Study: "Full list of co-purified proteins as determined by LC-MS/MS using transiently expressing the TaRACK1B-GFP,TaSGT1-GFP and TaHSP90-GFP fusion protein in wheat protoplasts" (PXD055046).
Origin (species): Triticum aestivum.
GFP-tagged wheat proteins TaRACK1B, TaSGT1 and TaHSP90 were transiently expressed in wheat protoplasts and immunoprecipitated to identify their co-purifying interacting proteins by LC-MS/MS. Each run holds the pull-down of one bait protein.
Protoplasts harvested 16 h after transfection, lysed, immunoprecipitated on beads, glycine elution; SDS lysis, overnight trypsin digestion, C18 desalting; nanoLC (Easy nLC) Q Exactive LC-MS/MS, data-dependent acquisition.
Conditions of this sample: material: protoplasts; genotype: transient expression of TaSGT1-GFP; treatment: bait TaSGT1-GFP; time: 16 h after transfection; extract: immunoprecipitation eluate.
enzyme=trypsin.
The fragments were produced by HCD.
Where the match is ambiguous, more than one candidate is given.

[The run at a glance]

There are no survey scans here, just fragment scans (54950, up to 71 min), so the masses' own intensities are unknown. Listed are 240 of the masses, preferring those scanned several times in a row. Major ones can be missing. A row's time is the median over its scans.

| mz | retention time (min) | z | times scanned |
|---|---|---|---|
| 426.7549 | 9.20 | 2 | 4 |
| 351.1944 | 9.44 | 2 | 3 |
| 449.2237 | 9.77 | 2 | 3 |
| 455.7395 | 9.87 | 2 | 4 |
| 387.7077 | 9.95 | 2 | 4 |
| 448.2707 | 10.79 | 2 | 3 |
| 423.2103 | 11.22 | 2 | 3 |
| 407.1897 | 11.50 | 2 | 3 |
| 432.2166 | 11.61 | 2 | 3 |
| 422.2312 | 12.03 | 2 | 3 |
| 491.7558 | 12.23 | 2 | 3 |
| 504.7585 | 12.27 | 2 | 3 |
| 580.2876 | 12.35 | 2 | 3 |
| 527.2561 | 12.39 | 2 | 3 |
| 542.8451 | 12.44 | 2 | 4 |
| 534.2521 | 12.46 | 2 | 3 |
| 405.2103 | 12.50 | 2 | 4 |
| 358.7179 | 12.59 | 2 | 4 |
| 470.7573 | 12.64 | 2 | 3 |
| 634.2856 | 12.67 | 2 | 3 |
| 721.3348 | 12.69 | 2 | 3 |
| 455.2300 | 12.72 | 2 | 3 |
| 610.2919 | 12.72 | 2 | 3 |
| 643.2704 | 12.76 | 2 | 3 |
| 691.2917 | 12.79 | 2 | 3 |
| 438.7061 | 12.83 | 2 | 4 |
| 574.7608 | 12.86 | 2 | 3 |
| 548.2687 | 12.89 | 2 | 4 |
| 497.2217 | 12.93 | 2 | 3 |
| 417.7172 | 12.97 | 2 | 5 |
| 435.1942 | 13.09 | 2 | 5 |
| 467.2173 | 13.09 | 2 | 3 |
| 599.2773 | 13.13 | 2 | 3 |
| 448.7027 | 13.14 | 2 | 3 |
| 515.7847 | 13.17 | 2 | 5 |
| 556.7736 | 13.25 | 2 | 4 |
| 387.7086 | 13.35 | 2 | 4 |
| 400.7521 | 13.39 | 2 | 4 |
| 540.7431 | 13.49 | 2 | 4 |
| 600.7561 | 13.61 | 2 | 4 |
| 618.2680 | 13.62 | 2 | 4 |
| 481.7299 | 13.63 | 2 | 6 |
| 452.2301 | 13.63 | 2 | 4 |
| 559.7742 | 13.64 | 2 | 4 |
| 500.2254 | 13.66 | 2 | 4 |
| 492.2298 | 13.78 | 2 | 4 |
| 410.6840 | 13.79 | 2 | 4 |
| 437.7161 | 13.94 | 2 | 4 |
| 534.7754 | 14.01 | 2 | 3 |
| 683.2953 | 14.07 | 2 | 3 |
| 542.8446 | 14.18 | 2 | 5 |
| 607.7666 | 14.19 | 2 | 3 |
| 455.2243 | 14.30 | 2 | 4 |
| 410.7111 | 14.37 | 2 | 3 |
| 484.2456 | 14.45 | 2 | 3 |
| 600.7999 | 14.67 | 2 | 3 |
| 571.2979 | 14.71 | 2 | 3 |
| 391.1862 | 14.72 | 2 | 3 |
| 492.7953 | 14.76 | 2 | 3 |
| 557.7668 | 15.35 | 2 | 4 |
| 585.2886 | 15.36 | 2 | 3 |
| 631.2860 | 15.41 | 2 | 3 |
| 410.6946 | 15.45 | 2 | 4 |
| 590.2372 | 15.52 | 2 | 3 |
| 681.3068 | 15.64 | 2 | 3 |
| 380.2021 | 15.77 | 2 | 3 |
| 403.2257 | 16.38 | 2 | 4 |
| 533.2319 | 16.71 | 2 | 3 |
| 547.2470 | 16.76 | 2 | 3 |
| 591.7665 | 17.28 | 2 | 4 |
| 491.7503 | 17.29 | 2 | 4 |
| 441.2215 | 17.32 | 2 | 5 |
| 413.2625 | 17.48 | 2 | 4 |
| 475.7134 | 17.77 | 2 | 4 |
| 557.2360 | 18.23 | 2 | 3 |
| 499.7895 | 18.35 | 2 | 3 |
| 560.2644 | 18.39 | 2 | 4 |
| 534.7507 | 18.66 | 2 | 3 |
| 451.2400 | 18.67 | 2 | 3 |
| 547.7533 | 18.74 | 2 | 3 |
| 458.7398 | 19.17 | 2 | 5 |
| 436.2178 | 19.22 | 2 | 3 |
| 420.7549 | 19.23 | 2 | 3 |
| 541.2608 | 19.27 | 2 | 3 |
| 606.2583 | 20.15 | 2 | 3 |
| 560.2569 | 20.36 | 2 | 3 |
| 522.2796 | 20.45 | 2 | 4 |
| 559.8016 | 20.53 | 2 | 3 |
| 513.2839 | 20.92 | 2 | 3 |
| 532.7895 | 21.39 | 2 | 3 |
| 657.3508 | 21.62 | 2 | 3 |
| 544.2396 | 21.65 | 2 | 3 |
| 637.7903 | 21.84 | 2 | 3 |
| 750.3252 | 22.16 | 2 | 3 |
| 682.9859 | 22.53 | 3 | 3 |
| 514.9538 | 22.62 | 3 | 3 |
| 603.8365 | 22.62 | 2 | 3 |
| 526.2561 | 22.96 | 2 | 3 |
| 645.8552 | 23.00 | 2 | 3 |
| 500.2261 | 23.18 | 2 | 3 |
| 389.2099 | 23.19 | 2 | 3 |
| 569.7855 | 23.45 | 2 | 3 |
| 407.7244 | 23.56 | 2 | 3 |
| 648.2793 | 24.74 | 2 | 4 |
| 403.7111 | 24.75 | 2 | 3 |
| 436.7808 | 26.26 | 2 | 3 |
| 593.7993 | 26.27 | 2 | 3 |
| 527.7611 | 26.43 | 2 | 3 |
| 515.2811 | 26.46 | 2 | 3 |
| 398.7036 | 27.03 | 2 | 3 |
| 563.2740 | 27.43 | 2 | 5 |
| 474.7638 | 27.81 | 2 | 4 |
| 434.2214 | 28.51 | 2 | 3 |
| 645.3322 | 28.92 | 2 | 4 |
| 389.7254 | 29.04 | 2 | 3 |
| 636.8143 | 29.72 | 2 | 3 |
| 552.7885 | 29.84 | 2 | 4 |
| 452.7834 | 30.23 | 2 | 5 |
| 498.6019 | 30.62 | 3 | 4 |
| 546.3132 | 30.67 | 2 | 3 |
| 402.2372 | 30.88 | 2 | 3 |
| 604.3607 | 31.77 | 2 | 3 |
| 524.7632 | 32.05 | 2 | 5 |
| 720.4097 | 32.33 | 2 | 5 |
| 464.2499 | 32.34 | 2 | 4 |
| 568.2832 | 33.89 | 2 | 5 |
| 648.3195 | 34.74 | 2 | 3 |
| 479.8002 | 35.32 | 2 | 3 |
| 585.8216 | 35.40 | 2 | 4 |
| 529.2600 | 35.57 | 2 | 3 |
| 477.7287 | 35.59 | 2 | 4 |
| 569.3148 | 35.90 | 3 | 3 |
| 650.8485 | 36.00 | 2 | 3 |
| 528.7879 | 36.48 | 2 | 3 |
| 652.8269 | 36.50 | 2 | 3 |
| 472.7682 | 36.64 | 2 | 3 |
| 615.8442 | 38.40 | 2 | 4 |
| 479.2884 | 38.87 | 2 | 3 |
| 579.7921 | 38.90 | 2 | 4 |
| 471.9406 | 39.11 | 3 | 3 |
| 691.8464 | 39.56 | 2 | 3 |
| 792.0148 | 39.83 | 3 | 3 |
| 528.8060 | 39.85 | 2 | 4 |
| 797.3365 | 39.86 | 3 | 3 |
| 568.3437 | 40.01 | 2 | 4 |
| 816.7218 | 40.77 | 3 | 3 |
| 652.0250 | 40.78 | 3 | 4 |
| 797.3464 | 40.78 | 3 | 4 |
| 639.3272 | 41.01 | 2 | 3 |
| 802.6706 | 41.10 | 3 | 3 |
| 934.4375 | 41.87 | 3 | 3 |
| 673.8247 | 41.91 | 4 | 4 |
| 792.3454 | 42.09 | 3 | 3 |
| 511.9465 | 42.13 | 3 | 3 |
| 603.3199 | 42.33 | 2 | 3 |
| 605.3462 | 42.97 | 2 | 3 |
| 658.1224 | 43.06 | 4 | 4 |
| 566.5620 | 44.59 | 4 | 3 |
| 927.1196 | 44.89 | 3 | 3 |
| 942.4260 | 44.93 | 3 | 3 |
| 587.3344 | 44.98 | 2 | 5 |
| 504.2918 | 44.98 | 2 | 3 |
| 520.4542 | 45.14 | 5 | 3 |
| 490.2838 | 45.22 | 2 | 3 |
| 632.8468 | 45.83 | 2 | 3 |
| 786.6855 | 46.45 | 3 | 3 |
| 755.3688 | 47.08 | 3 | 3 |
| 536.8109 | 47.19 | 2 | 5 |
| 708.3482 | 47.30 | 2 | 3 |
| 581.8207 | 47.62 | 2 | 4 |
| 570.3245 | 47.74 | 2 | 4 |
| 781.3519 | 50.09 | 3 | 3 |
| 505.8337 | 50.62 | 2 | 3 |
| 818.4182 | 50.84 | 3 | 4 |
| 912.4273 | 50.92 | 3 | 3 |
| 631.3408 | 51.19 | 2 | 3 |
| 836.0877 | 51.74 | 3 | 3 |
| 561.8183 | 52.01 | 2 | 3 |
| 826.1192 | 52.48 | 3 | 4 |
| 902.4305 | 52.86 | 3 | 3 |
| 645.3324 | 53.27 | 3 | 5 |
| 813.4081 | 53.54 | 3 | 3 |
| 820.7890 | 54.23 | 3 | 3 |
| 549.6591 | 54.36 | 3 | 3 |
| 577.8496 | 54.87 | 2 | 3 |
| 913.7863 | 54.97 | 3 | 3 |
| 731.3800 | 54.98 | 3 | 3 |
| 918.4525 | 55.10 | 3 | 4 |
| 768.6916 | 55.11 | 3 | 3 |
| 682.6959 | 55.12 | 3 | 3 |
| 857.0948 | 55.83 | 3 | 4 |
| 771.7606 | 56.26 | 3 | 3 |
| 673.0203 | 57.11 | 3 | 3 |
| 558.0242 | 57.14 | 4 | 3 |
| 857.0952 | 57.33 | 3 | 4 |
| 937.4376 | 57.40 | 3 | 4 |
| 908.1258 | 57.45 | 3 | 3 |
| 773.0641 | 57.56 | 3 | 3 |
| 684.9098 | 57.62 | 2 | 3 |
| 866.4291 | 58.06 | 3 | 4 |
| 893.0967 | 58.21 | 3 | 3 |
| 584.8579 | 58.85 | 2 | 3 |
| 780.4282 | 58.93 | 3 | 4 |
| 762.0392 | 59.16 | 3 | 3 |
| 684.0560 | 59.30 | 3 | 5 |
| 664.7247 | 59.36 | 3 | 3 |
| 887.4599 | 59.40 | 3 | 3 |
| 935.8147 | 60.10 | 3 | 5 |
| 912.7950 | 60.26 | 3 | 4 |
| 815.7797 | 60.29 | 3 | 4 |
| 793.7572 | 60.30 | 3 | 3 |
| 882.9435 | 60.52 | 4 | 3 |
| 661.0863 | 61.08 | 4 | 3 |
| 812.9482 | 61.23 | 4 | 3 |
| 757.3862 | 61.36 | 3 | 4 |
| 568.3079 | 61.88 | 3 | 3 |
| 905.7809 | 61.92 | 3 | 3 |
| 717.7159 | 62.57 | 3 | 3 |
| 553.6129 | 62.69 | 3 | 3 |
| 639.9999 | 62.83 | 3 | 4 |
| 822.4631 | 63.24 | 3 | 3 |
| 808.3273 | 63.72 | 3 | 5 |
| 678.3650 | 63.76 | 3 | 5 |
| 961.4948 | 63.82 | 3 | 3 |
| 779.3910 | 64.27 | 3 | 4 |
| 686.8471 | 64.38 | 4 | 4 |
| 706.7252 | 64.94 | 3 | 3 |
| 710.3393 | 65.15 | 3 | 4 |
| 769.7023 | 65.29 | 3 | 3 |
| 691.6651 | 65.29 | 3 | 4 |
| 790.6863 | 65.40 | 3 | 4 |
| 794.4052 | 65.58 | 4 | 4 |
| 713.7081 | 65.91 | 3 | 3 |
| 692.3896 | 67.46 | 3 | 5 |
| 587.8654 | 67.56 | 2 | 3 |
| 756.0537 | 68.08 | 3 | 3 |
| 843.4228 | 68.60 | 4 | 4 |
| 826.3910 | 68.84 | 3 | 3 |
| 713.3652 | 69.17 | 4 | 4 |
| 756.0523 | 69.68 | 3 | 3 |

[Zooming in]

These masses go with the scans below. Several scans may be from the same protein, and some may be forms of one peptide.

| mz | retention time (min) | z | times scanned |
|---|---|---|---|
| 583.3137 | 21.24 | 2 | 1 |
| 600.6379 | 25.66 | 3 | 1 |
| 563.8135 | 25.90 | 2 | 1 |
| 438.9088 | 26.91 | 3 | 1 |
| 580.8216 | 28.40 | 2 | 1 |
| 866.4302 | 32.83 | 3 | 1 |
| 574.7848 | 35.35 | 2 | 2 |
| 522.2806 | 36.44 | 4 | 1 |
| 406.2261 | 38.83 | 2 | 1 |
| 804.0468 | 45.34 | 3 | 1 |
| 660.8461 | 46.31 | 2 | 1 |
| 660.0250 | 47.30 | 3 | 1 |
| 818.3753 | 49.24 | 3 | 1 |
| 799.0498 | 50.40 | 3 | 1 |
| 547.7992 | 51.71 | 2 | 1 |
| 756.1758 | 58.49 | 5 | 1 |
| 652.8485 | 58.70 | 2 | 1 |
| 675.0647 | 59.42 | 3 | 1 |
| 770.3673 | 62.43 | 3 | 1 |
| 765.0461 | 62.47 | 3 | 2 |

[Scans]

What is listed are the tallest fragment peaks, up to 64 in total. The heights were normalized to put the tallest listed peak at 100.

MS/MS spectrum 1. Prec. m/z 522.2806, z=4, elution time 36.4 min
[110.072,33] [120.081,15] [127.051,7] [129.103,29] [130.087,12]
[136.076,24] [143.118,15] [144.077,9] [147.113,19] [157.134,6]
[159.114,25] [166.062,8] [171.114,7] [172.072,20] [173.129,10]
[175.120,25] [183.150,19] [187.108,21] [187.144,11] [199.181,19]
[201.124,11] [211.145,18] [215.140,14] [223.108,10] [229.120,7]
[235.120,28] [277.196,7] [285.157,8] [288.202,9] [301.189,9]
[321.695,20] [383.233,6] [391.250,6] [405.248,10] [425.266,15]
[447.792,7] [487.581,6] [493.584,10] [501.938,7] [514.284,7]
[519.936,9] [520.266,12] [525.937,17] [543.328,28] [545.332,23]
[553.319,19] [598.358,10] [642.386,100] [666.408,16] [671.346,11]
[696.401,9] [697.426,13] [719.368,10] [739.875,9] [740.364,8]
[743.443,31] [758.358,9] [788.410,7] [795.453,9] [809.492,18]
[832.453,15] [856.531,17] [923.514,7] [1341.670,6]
Match: NGLLLPHTTTDQELQHLR
Assignment confidence: 0.99
Ions assigned:
175.12: y1+
288.20: y2+
425.27: y3+
553.32: y4+
666.41: y5+
795.45: y6+
923.51: y7+
1341.67: y11+
671.35: y11++
739.88: y12++
493.58: y12+++
788.41: y13++
525.94: y13+++
172.07: b2+
285.16: b3+
144.08: a2+
110.07: imm H

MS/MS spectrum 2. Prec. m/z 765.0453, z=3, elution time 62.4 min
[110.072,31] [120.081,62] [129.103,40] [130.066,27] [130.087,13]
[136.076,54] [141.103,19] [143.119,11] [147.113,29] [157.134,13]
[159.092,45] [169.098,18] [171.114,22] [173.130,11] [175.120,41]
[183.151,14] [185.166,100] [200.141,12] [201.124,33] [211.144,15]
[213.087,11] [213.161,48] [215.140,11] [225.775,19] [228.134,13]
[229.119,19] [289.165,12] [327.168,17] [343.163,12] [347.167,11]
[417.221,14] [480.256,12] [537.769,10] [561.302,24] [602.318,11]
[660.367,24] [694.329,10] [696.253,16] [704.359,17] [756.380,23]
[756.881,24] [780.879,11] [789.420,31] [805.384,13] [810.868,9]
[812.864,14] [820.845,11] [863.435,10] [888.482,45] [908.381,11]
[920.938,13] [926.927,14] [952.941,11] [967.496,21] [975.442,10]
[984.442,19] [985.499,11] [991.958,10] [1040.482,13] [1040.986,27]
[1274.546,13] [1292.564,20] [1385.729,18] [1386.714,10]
Match: VIIDQDSDPDATIVEVTLGDR and a sodium ion in place of a proton (+21.982 Da), position not fixed by the fragments
Assignment confidence: 0.90
Ions assigned:
175.12: y1+
347.17: y3+
561.30: y5+
660.37: y6+
789.42: y7+
888.48: y8+
1385.73: y13+
805.38: y15++
926.93: y17++
984.44: y18++
1040.99: y19++
694.33: y19+++
213.16: b2+
908.38: b8+
1292.56: b12+
975.44: y18-H2O++
1274.55: b12-H2O+
185.17: a2+

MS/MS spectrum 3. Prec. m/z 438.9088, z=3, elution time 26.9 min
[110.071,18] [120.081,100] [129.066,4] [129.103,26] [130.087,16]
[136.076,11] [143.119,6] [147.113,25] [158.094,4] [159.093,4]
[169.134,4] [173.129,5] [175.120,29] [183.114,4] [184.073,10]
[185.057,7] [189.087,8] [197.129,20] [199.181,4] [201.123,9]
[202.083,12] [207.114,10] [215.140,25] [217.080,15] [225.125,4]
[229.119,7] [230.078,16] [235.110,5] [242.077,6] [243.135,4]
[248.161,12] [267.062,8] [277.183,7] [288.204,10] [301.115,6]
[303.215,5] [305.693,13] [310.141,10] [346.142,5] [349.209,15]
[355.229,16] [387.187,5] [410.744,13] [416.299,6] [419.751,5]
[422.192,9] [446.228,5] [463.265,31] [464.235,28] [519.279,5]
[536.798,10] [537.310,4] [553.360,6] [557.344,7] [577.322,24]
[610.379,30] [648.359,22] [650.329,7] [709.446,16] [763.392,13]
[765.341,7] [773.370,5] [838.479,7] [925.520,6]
Match: ELFSEVGHLKR
Assignment confidence: 0.99
Ions assigned:
175.12: y1+
303.22: y2+
416.30: y3+
553.36: y4+
277.18: y4++
610.38: y5+
305.69: y5++
709.45: y6+
355.23: y6++
838.48: y7+
419.75: y7++
925.52: y8+
463.27: y8++
536.80: y9++
243.14: b2+
158.09: y1-NH3+
410.74: y7-H2O++
225.13: b2-H2O+
215.14: a2+
201.12: int. EV-CO
207.11: int. FS-CO
229.12: int. EV
235.11: int. FS
110.07: imm H
120.08: imm F

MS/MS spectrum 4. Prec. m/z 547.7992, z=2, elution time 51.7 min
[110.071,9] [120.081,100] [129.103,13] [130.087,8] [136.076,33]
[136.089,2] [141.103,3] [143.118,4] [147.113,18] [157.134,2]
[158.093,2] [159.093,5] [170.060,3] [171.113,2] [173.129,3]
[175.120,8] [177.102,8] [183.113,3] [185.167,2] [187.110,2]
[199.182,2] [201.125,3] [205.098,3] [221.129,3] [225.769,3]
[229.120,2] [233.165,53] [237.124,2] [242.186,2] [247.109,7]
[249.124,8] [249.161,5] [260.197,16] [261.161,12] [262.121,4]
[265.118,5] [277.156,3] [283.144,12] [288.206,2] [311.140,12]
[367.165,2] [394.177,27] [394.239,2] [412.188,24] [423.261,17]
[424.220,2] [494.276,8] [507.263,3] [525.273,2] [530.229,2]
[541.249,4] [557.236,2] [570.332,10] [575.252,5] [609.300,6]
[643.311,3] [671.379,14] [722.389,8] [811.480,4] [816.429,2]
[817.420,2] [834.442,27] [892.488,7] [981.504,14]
Match: IFYTFYLK
Assignment confidence: 0.50
Other candidates: LFYTFYLK, probability 0.50
Leucine and isoleucine cannot be told apart here.
Ions assigned (best match):
147.11: y1+
260.20: y2+
423.26: y3+
570.33: y4+
671.38: y5+
834.44: y6+
981.50: y7+
261.16: b2+
424.22: b3+
525.27: b4+
129.10: y1-H2O+
130.09: y1-NH3+
242.19: y2-H2O+
277.16: y4-NH3++
816.43: y6-H2O+
817.42: y6-NH3+
507.26: b4-H2O+
233.17: a2+
221.13: int. TF-CO
237.12: int. YT-CO
247.11: int. YT-H2O
249.12: int. TF
265.12: int. YT
283.14: int. FY-CO
311.14: int. FY
394.18: int. FYT-H2O
412.19: int. FYT
575.25: int. YTFY
120.08: imm F
136.08: imm Y
Looks chimeric with: GFGILDVGYR/2 at m/z 548.79, with y1+ 175.12, b2+ 205.10, b3+ 262.12, y4+ 494.28, y5+ 609.30, y6+ 722.39, y8+ 892.49

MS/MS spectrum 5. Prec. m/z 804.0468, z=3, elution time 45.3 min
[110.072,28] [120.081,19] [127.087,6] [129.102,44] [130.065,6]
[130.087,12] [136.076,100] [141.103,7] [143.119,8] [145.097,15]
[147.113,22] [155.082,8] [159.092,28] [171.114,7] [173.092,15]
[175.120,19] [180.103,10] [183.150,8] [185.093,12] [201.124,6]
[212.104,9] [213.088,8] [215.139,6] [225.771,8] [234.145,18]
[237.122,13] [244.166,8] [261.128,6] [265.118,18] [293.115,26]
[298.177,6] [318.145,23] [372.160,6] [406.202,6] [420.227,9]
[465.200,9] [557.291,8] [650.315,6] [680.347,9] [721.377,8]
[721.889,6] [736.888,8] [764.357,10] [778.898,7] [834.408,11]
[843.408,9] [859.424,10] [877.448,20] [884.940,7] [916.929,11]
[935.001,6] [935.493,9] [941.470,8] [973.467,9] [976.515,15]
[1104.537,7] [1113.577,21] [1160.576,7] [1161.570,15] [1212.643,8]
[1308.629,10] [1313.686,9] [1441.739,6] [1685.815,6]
Match: ATYELM[Oxidation]EDGATVHVLNETWSK
Assignment confidence: 0.99
Ions assigned:
147.11: y1+
234.15: y2+
420.23: y3+
650.32: y5+
764.36: y6+
877.45: y7+
976.52: y8+
1113.58: y9+
557.29: y9++
1212.64: y10+
1313.69: y11+
1441.74: y13+
721.38: y13++
778.90: y14++
1685.82: y15+
843.41: y15++
916.93: y16++
973.47: y17++
173.09: b2+
465.20: b4+
129.10: y1-H2O+
130.09: y1-NH3+
859.42: y7-H2O+
834.41: y15-H2O++
941.47: y17-CH4SO++
155.08: b2-H2O+
318.15: b3-H2O+
145.10: a2+
201.12: int. TV
237.12: int. TY-CO
261.13: int. LM[Oxidation]
265.12: int. TY
293.12: int. YE
110.07: imm H
136.08: imm Y
159.09: imm W

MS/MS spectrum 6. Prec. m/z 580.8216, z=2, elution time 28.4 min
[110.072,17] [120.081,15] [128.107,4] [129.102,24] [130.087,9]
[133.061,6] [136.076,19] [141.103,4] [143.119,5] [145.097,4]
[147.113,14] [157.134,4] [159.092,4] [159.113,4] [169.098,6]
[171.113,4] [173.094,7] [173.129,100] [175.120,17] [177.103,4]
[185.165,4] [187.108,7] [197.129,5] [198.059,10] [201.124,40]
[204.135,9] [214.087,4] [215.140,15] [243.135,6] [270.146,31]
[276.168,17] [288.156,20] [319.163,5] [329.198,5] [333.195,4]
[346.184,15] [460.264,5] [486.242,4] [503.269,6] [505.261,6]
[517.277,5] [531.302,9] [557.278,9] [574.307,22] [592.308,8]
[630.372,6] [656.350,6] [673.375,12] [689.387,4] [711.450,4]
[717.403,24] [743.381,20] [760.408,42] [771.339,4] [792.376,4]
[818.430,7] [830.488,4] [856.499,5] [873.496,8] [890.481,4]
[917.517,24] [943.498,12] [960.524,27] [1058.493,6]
Match: unassigned

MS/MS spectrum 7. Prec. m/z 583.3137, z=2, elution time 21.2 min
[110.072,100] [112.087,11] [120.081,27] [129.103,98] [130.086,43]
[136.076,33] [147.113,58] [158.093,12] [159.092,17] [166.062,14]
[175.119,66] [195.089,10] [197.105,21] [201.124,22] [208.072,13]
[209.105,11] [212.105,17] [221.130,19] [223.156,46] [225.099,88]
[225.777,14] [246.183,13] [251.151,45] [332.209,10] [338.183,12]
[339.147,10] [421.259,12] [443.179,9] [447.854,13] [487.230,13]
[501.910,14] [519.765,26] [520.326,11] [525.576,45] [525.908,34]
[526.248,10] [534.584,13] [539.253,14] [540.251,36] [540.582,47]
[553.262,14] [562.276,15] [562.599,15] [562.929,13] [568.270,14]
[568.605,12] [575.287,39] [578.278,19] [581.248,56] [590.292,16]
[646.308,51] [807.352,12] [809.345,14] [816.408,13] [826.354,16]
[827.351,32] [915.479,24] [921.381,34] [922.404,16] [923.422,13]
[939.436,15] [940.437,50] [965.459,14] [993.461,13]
Match: HLVAVPTDEGK
Assignment confidence: 0.99
Ions assigned:
147.11: y1+
646.31: y6+
816.41: y8+
915.48: y9+
251.15: b2+
421.26: b4+
520.33: b5+
129.10: y1-H2O+
130.09: y1-NH3+
332.21: b3-H2O+
223.16: a2+
443.18: int. PTDE
110.07: imm H

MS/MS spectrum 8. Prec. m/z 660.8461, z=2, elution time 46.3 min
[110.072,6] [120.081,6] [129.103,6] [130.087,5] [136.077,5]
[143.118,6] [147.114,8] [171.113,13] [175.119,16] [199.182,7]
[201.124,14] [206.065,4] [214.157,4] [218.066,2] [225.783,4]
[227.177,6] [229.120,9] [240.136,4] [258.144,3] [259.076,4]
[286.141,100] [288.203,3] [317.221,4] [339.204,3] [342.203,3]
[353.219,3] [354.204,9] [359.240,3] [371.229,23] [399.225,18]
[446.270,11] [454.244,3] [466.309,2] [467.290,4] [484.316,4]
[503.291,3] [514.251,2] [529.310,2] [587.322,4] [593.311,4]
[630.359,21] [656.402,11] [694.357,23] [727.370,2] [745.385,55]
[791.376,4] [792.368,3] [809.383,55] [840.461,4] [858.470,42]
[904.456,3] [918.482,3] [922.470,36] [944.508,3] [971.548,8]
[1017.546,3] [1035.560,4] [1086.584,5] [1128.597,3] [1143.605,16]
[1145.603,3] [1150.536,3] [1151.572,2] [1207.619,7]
Match: LGDLLDTM[Oxidation]SALR
Assignment confidence: 0.99
Ions assigned:
175.12: y1+
288.20: y2+
359.24: y3+
446.27: y4+
593.31: y5+
694.36: y6+
809.38: y7+
922.47: y8+
1035.56: y9+
171.11: b2+
286.14: b3+
399.23: b4+
529.31: y5-CH4SO+
630.36: y6-CH4SO+
745.39: y7-CH4SO+
791.38: y7-H2O+
858.47: y8-CH4SO+
904.46: y8-H2O+
971.55: y9-CH4SO+
1017.55: y9-H2O+
1086.58: y10-CH4SO+
1143.61: y11-CH4SO+
143.12: a2+
258.14: a3+
371.23: a4+
199.18: int. LL-CO
201.12: int. DL-CO
227.18: int. LL
229.12: int. DL
342.20: int. DLL

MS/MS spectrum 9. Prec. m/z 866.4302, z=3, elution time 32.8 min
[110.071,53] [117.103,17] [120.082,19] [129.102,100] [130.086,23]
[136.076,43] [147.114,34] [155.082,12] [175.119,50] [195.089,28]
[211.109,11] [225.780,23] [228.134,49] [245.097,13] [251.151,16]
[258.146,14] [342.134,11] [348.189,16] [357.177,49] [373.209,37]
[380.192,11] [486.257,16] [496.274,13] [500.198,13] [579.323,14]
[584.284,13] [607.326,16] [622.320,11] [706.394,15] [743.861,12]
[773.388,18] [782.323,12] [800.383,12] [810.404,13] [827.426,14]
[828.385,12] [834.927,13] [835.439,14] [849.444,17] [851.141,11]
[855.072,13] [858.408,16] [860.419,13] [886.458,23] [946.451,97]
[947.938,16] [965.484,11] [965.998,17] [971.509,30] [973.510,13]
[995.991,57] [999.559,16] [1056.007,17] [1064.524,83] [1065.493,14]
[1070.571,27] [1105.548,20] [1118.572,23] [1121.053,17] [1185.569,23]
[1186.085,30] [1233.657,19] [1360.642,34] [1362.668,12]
Match: VQELHVYELNEHDRESPAYLR
Assignment confidence: 0.99
Ions assigned:
175.12: y1+
835.44: y7+
496.27: y8++
622.32: y10++
743.86: y12++
800.38: y13++
995.99: y16++
1064.52: y17++
1121.05: y18++
1185.57: y19++
228.13: b2+
357.18: b3+
607.33: b5+
706.39: b6+
946.45: b15++
973.51: y8-H2O+
1056.01: y17-NH3++
211.11: b2-NH3+
1065.49: b18-NH3++
860.42: precursor-H2O+++
251.15: int. LH
110.07: imm H
136.08: imm Y

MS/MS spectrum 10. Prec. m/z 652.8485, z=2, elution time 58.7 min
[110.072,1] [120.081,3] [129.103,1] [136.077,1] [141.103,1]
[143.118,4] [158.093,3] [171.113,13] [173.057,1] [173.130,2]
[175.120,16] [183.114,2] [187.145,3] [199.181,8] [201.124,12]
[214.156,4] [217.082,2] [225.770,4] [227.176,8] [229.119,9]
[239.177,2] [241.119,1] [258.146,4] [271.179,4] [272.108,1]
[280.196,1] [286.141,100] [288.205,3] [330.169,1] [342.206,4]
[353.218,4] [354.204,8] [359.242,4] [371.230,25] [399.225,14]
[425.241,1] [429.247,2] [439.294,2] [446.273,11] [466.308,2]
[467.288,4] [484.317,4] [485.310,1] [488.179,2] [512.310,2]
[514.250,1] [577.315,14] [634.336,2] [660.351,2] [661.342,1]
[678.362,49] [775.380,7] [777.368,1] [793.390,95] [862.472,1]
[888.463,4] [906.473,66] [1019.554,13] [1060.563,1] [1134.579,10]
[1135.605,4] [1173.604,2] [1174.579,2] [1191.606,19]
Compared with scan 8, this peptide measures about 16.00 Da lighter. Recurring here: scan 8's b2+, b3+, b4+, y1+, y2+, y3+ and y4+. Shifted by that mass: that scan's y5+ to 577.32, y6+ to 678.36, y7+ to 793.39, y8+ to 906.47, y9+ to 1019.55.
Match: LGDLLDTMSALR
Assignment confidence: 0.99
Ions assigned:
175.12: y1+
288.21: y2+
359.24: y3+
446.27: y4+
577.32: y5+
678.36: y6+
793.39: y7+
906.47: y8+
1019.55: y9+
1134.58: y10+
1191.61: y11+
171.11: b2+
286.14: b3+
399.23: b4+
512.31: b5+
158.09: y1-NH3+
271.18: y2-NH3+
429.25: y4-NH3+
660.35: y6-H2O+
661.34: y6-NH3+
775.38: y7-H2O+
888.46: y8-H2O+
1173.60: y11-H2O+
1174.58: y11-NH3+
143.12: a2+
258.15: a3+
371.23: a4+
484.32: a5+
173.06: int. GD
199.18: int. LL-CO
201.12: int. DL-CO
217.08: int. DT
227.18: int. LL
229.12: int. DL
330.17: int. LDT
342.21: int. DLL

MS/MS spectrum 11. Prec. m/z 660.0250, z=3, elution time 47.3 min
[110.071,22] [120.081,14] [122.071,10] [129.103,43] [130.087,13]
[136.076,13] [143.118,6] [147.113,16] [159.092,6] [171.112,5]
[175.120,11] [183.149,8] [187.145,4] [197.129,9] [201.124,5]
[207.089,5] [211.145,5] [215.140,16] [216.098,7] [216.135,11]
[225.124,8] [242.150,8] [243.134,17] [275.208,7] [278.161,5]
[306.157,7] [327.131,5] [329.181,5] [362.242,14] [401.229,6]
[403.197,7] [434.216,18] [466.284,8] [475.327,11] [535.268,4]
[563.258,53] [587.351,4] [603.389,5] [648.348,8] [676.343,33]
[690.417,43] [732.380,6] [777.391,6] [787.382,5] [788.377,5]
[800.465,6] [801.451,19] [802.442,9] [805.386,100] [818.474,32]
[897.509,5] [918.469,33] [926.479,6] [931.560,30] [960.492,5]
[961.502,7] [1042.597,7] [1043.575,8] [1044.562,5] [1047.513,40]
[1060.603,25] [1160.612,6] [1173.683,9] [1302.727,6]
Match: no reliable match

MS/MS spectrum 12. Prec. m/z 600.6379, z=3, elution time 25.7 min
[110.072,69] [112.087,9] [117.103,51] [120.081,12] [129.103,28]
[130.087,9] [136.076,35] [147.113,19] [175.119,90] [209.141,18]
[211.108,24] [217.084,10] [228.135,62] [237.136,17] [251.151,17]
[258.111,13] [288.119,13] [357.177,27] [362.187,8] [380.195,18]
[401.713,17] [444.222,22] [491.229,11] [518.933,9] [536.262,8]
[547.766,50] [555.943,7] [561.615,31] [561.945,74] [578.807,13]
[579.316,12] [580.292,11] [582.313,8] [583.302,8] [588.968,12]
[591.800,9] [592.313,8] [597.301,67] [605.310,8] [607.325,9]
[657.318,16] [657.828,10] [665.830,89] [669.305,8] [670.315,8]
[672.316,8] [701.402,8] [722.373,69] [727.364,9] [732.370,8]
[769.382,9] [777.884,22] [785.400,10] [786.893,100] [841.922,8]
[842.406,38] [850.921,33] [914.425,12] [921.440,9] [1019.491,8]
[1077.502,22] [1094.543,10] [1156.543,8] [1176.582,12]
Match: VQELHVYELNERDR
Assignment confidence: 0.99
Ions assigned:
175.12: y1+
401.71: y6++
547.77: y8++
597.30: y9++
665.83: y10++
722.37: y11++
786.89: y12++
850.92: y13++
228.14: b2+
357.18: b3+
607.33: b5+
785.40: y6-NH3+
1077.50: y8-NH3+
657.32: y10-NH3++
777.88: y12-H2O++
841.92: y13-H2O++
842.41: y13-NH3++
211.11: b2-NH3+
209.14: int. HV-CO
237.14: int. HV
251.15: int. LH
258.11: int. QE
380.20: int. ELH
110.07: imm H
112.09: imm R-NH3
136.08: imm Y

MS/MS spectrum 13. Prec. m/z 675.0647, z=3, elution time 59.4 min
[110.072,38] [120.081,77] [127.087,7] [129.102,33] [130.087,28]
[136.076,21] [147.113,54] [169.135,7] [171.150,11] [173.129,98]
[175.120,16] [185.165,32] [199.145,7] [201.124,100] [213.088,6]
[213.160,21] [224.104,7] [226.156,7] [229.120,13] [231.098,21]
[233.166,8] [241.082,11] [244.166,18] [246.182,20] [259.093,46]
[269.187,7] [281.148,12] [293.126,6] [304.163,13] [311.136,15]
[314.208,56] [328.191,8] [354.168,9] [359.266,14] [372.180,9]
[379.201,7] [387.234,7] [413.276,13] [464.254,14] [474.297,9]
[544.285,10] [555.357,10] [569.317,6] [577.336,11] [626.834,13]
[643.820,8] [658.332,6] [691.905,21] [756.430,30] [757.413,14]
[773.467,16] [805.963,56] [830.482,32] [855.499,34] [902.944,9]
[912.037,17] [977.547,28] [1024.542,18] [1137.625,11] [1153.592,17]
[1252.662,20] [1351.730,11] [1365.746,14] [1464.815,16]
Match: SLLVVESADRPGLLVDLVK
Assignment confidence: 0.99
Ions assigned:
147.11: y1+
246.18: y2+
359.27: y3+
474.30: y4+
555.36: y10++
691.91: y13++
756.43: y14++
805.96: y15++
855.50: y16++
912.04: y17++
201.12: b2+
314.21: b3+
413.28: b4+
129.10: y1-H2O+
130.09: y1-NH3+
173.13: a2+
171.15: int. VV-CO
185.17: int. LV-CO
199.15: int. VV
213.16: int. LV
229.12: int. VE

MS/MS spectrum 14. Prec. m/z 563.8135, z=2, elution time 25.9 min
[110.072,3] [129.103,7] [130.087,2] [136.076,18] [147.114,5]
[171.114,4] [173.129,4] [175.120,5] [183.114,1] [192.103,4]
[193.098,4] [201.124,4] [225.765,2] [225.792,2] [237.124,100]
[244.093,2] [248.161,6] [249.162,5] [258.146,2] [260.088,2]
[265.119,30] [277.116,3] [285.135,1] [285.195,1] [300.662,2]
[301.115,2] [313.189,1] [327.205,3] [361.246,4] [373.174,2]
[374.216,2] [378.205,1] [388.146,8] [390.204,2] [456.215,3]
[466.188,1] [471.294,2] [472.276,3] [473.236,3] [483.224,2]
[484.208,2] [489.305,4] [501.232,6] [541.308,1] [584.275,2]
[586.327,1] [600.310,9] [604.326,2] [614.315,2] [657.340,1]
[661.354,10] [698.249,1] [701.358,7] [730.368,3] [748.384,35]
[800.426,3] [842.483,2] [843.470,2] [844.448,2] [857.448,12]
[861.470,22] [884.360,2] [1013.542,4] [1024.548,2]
Match: IGVGVTPEAQR
Assignment confidence: 0.90
Ions assigned:
175.12: y1+
374.22: y3+
600.31: y5+
300.66: y5++
701.36: y6+
800.43: y7+
857.45: y8+
1013.54: y10+
171.11: b2+
327.21: b4+
Looks chimeric with: TYISGDQLTK/2 at m/z 563.29, with y1+ 147.11, y2+ 248.16, b2+ 265.12, y3+ 361.25, b3+ 378.21, y4+ 489.31, y6+ 661.35, y7+ 748.38, y8+ 861.47

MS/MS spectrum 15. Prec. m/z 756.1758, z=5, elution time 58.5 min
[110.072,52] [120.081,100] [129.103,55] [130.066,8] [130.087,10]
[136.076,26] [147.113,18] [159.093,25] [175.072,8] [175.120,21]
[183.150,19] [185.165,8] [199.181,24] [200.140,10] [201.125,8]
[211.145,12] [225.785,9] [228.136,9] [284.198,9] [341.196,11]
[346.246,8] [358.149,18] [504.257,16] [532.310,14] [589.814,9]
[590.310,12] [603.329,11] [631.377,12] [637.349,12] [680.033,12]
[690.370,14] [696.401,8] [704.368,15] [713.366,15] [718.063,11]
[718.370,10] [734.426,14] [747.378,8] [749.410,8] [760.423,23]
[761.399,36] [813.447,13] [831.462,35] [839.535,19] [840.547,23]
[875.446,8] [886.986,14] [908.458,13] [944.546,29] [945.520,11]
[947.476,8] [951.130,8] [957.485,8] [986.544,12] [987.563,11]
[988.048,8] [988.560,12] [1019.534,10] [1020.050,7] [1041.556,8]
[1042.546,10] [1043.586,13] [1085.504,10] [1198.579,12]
Match: DSDFEHLQIIKNEDLEELRELGSGTFGTVYHGK
Assignment confidence: 0.90
Ions assigned:
147.11: y1+
341.20: y3+
504.26: y4+
603.33: y5+
704.37: y6+
761.40: y7+
908.46: y8+
1085.50: b9+
1198.58: b10+
875.45: b22+++
129.10: y1-H2O+
130.09: y1-NH3+
175.07: a2+
110.07: imm H
120.08: imm F
136.08: imm Y

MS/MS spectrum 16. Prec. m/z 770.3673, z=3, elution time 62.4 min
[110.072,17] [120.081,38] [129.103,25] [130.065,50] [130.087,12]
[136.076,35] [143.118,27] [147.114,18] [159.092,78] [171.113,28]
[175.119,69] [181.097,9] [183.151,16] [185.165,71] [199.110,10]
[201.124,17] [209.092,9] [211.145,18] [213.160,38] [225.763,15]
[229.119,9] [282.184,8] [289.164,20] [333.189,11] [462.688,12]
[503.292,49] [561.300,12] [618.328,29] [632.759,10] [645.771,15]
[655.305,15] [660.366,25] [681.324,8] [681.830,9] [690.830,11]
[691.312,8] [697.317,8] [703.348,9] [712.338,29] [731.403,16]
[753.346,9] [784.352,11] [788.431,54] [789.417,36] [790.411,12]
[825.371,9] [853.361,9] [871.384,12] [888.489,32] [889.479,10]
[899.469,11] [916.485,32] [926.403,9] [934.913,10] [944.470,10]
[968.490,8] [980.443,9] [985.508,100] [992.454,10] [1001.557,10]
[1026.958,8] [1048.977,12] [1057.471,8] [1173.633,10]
Compared with scan 2, the neutral mass is about 15.97 Da heavier. Recurring here: that scan's b2+, y1+, y5+, y6+, y7+ and y8+. Shifted by that mass, divided by the ion's charge: that scan's y17++ to 934.91, y19++ to 1048.98.
Match: VIIDQDSDPDATIVEVTLGDR, carrying a potassium ion in place of a proton (+37.956 Da) at an undetermined site
Assignment confidence: 0.90
Ions assigned:
175.12: y1+
561.30: y5+
660.37: y6+
789.42: y7+
888.49: y8+
1001.56: y9+
1173.63: y11+
712.34: y13++
934.91: y17++
1048.98: y19++
213.16: b2+
655.31: y12-NH3++
703.35: y13-H2O++
926.40: y17-NH3++
185.17: a2+

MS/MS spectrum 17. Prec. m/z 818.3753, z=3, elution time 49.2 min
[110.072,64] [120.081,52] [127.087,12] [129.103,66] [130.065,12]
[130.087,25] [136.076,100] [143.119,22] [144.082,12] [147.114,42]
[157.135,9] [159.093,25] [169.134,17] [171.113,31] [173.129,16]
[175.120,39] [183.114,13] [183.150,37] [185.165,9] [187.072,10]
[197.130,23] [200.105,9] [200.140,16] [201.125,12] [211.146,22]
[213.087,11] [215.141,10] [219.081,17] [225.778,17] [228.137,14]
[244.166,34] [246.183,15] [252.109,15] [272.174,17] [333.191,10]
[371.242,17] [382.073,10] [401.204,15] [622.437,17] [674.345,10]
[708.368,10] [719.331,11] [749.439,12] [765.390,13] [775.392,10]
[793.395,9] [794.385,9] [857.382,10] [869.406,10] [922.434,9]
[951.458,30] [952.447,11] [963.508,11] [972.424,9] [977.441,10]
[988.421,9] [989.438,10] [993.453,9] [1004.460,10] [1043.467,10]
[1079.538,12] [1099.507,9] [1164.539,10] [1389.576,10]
Match: no reliable match

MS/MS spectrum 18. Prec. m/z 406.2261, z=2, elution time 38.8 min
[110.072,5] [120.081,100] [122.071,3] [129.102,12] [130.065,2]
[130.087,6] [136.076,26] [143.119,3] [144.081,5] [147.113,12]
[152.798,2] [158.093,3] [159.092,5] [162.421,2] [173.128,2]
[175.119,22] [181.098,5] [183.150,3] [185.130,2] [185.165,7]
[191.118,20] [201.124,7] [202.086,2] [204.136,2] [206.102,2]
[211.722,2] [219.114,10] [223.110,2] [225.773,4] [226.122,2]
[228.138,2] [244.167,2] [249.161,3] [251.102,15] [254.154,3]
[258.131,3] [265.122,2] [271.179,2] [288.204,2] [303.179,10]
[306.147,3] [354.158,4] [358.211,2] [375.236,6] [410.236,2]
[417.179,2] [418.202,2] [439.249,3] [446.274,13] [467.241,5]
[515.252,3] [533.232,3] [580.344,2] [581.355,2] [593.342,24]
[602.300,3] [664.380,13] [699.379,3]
Match: FAFASLR
Assignment confidence: 0.99
Ions assigned:
175.12: y1+
288.20: y2+
375.24: y3+
446.27: y4+
593.34: y5+
664.38: y6+
219.11: b2+
158.09: y1-NH3+
271.18: y2-NH3+
358.21: y3-NH3+
191.12: a2+
173.13: int. SL-CO
201.12: int. SL
306.15: int. FAS
120.08: imm F

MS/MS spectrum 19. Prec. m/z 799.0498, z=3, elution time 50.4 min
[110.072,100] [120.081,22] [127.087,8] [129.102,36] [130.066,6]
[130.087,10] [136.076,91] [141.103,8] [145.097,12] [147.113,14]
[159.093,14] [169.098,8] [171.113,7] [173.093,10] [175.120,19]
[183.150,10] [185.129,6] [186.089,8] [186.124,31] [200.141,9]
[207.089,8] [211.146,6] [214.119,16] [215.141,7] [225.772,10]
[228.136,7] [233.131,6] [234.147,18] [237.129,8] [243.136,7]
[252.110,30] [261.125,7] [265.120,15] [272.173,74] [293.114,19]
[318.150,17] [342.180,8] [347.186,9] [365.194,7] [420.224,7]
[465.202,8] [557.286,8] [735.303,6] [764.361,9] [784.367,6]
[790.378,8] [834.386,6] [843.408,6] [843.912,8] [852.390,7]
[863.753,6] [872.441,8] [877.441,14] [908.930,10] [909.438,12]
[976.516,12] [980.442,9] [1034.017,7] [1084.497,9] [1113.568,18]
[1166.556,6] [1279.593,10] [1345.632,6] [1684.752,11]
Match: ATYELMEDGATVHVLNETWSK with an M+1 precursor
Assignment confidence: 0.99
Ions assigned:
147.11: y1+
234.15: y2+
420.22: y3+
764.36: y6+
877.44: y7+
976.52: y8+
1113.57: y9+
557.29: y9++
843.41: y15++
908.93: y16++
173.09: b2+
465.20: b4+
129.10: y1-H2O+
130.09: y1-NH3+
318.15: b3-H2O+
145.10: a2+
200.14: int. LN-CO
215.14: int. EL-CO
228.14: int. LN
243.14: int. EL
265.12: int. TY
293.11: int. YE
110.07: imm H
136.08: imm Y
159.09: imm W
843.91: y15++ isotope
909.44: y16++ isotope

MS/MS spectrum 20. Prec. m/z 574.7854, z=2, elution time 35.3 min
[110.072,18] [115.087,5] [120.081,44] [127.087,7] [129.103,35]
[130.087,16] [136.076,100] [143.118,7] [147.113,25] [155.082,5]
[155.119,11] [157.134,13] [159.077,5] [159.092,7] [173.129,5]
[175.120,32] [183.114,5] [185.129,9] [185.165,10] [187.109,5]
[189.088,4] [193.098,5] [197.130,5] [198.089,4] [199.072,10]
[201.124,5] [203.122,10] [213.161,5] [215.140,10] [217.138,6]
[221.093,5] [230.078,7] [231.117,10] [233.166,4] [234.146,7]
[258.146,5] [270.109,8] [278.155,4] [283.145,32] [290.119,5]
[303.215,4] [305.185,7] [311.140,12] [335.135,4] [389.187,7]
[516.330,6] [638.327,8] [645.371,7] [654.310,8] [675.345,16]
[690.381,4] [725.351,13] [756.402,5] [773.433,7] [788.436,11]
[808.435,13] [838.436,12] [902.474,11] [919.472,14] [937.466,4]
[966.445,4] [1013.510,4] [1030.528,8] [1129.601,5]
Match: YFLAGYEASK
Assignment confidence: 0.99
Ions assigned:
147.11: y1+
234.15: y2+
305.19: y3+
654.31: y6+
725.35: y7+
838.44: y8+
311.14: b2+
129.10: y1-H2O+
130.09: y1-NH3+
283.15: a2+
120.08: imm F
136.08: imm Y

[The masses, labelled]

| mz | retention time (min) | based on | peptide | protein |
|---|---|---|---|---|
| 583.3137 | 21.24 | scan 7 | HLVAVPTDEGK | Uncharacterized protein (A0A9R1LXD9) |
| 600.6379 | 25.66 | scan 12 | VQELHVYELNERDR | AOC1 |
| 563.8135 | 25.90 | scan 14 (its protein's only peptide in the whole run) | IGVGVTPEAQR | AD domain-containing protein (W5GZ13) (rests on one peptide) |
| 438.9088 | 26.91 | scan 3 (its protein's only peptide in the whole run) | ELFSEVGHLKR | RRM domain-containing protein (A0A9R1ENA7) (rests on one peptide) |
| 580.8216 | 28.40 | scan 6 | unknown | - |
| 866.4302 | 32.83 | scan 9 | VQELHVYELNEHDRESPAYLR | a variant or close relative of AOC1 |
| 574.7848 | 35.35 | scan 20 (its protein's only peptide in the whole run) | YFLAGYEASK | Subtilisin-like protease (A0A9R1H856) (rests on one peptide) |
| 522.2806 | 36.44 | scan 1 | NGLLLPHTTTDQELQHLR | - |
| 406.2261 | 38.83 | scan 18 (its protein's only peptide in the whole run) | FAFASLR | BRISC and BRCA1-A complex member 1 (A0A9R1NAJ6) (rests on one peptide) |
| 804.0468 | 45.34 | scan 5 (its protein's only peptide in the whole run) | ATYELM[Oxidation]EDGATVHVLNETWSK | Tatil (rests on one peptide) |
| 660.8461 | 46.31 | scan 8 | LGDLLDTM[Oxidation]SALR | ACT domain-containing protein ACR (A0A9R1M6K9) |
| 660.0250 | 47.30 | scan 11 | unknown | - |
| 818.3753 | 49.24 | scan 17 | unknown | - |
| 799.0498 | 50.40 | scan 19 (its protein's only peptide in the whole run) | ATYELMEDGATVHVLNETWSK with an M+1 precursor | Tatil (rests on one peptide) |
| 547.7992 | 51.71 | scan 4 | IFYTFYLK (I or L uncertain) | AOC1 |
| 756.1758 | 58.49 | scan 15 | DSDFEHLQIIKNEDLEELRELGSGTFGTVYHGK | Protein kinase domain-containing protein (A0A9R1HQK6) |
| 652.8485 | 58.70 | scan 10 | LGDLLDTMSALR | ACT domain-containing protein ACR (A0A9R1M6K9) |
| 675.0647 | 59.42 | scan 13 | SLLVVESADRPGLLVDLVK | ACT domain-containing protein ACR (A0A9R1M6K9) |
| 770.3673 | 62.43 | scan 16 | VIIDQDSDPDATIVEVTLGDR with a potassium ion in place of a proton (+37.956 Da); the site is not settled | ACT domain-containing protein ACR (A0A9R1M6K9) |
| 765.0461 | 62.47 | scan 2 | VIIDQDSDPDATIVEVTLGDR with a sodium ion in place of a proton (+21.982 Da) (unlocalised) | ACT domain-containing protein ACR (A0A9R1M6K9) |

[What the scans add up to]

- Scans 2, 8, 10, 13 and 16: 3 peptides of ACT domain-containing protein ACR (CFC21_102896, A0A9R1M6K9). These scans cover residues 74-106 and 200-218 of its 278 residues.
- Scans 4, 9 and 12: 3 peptides of Allene oxide cyclase, chloroplastic (AOC1, A0A9R1IM49) or of its close relatives.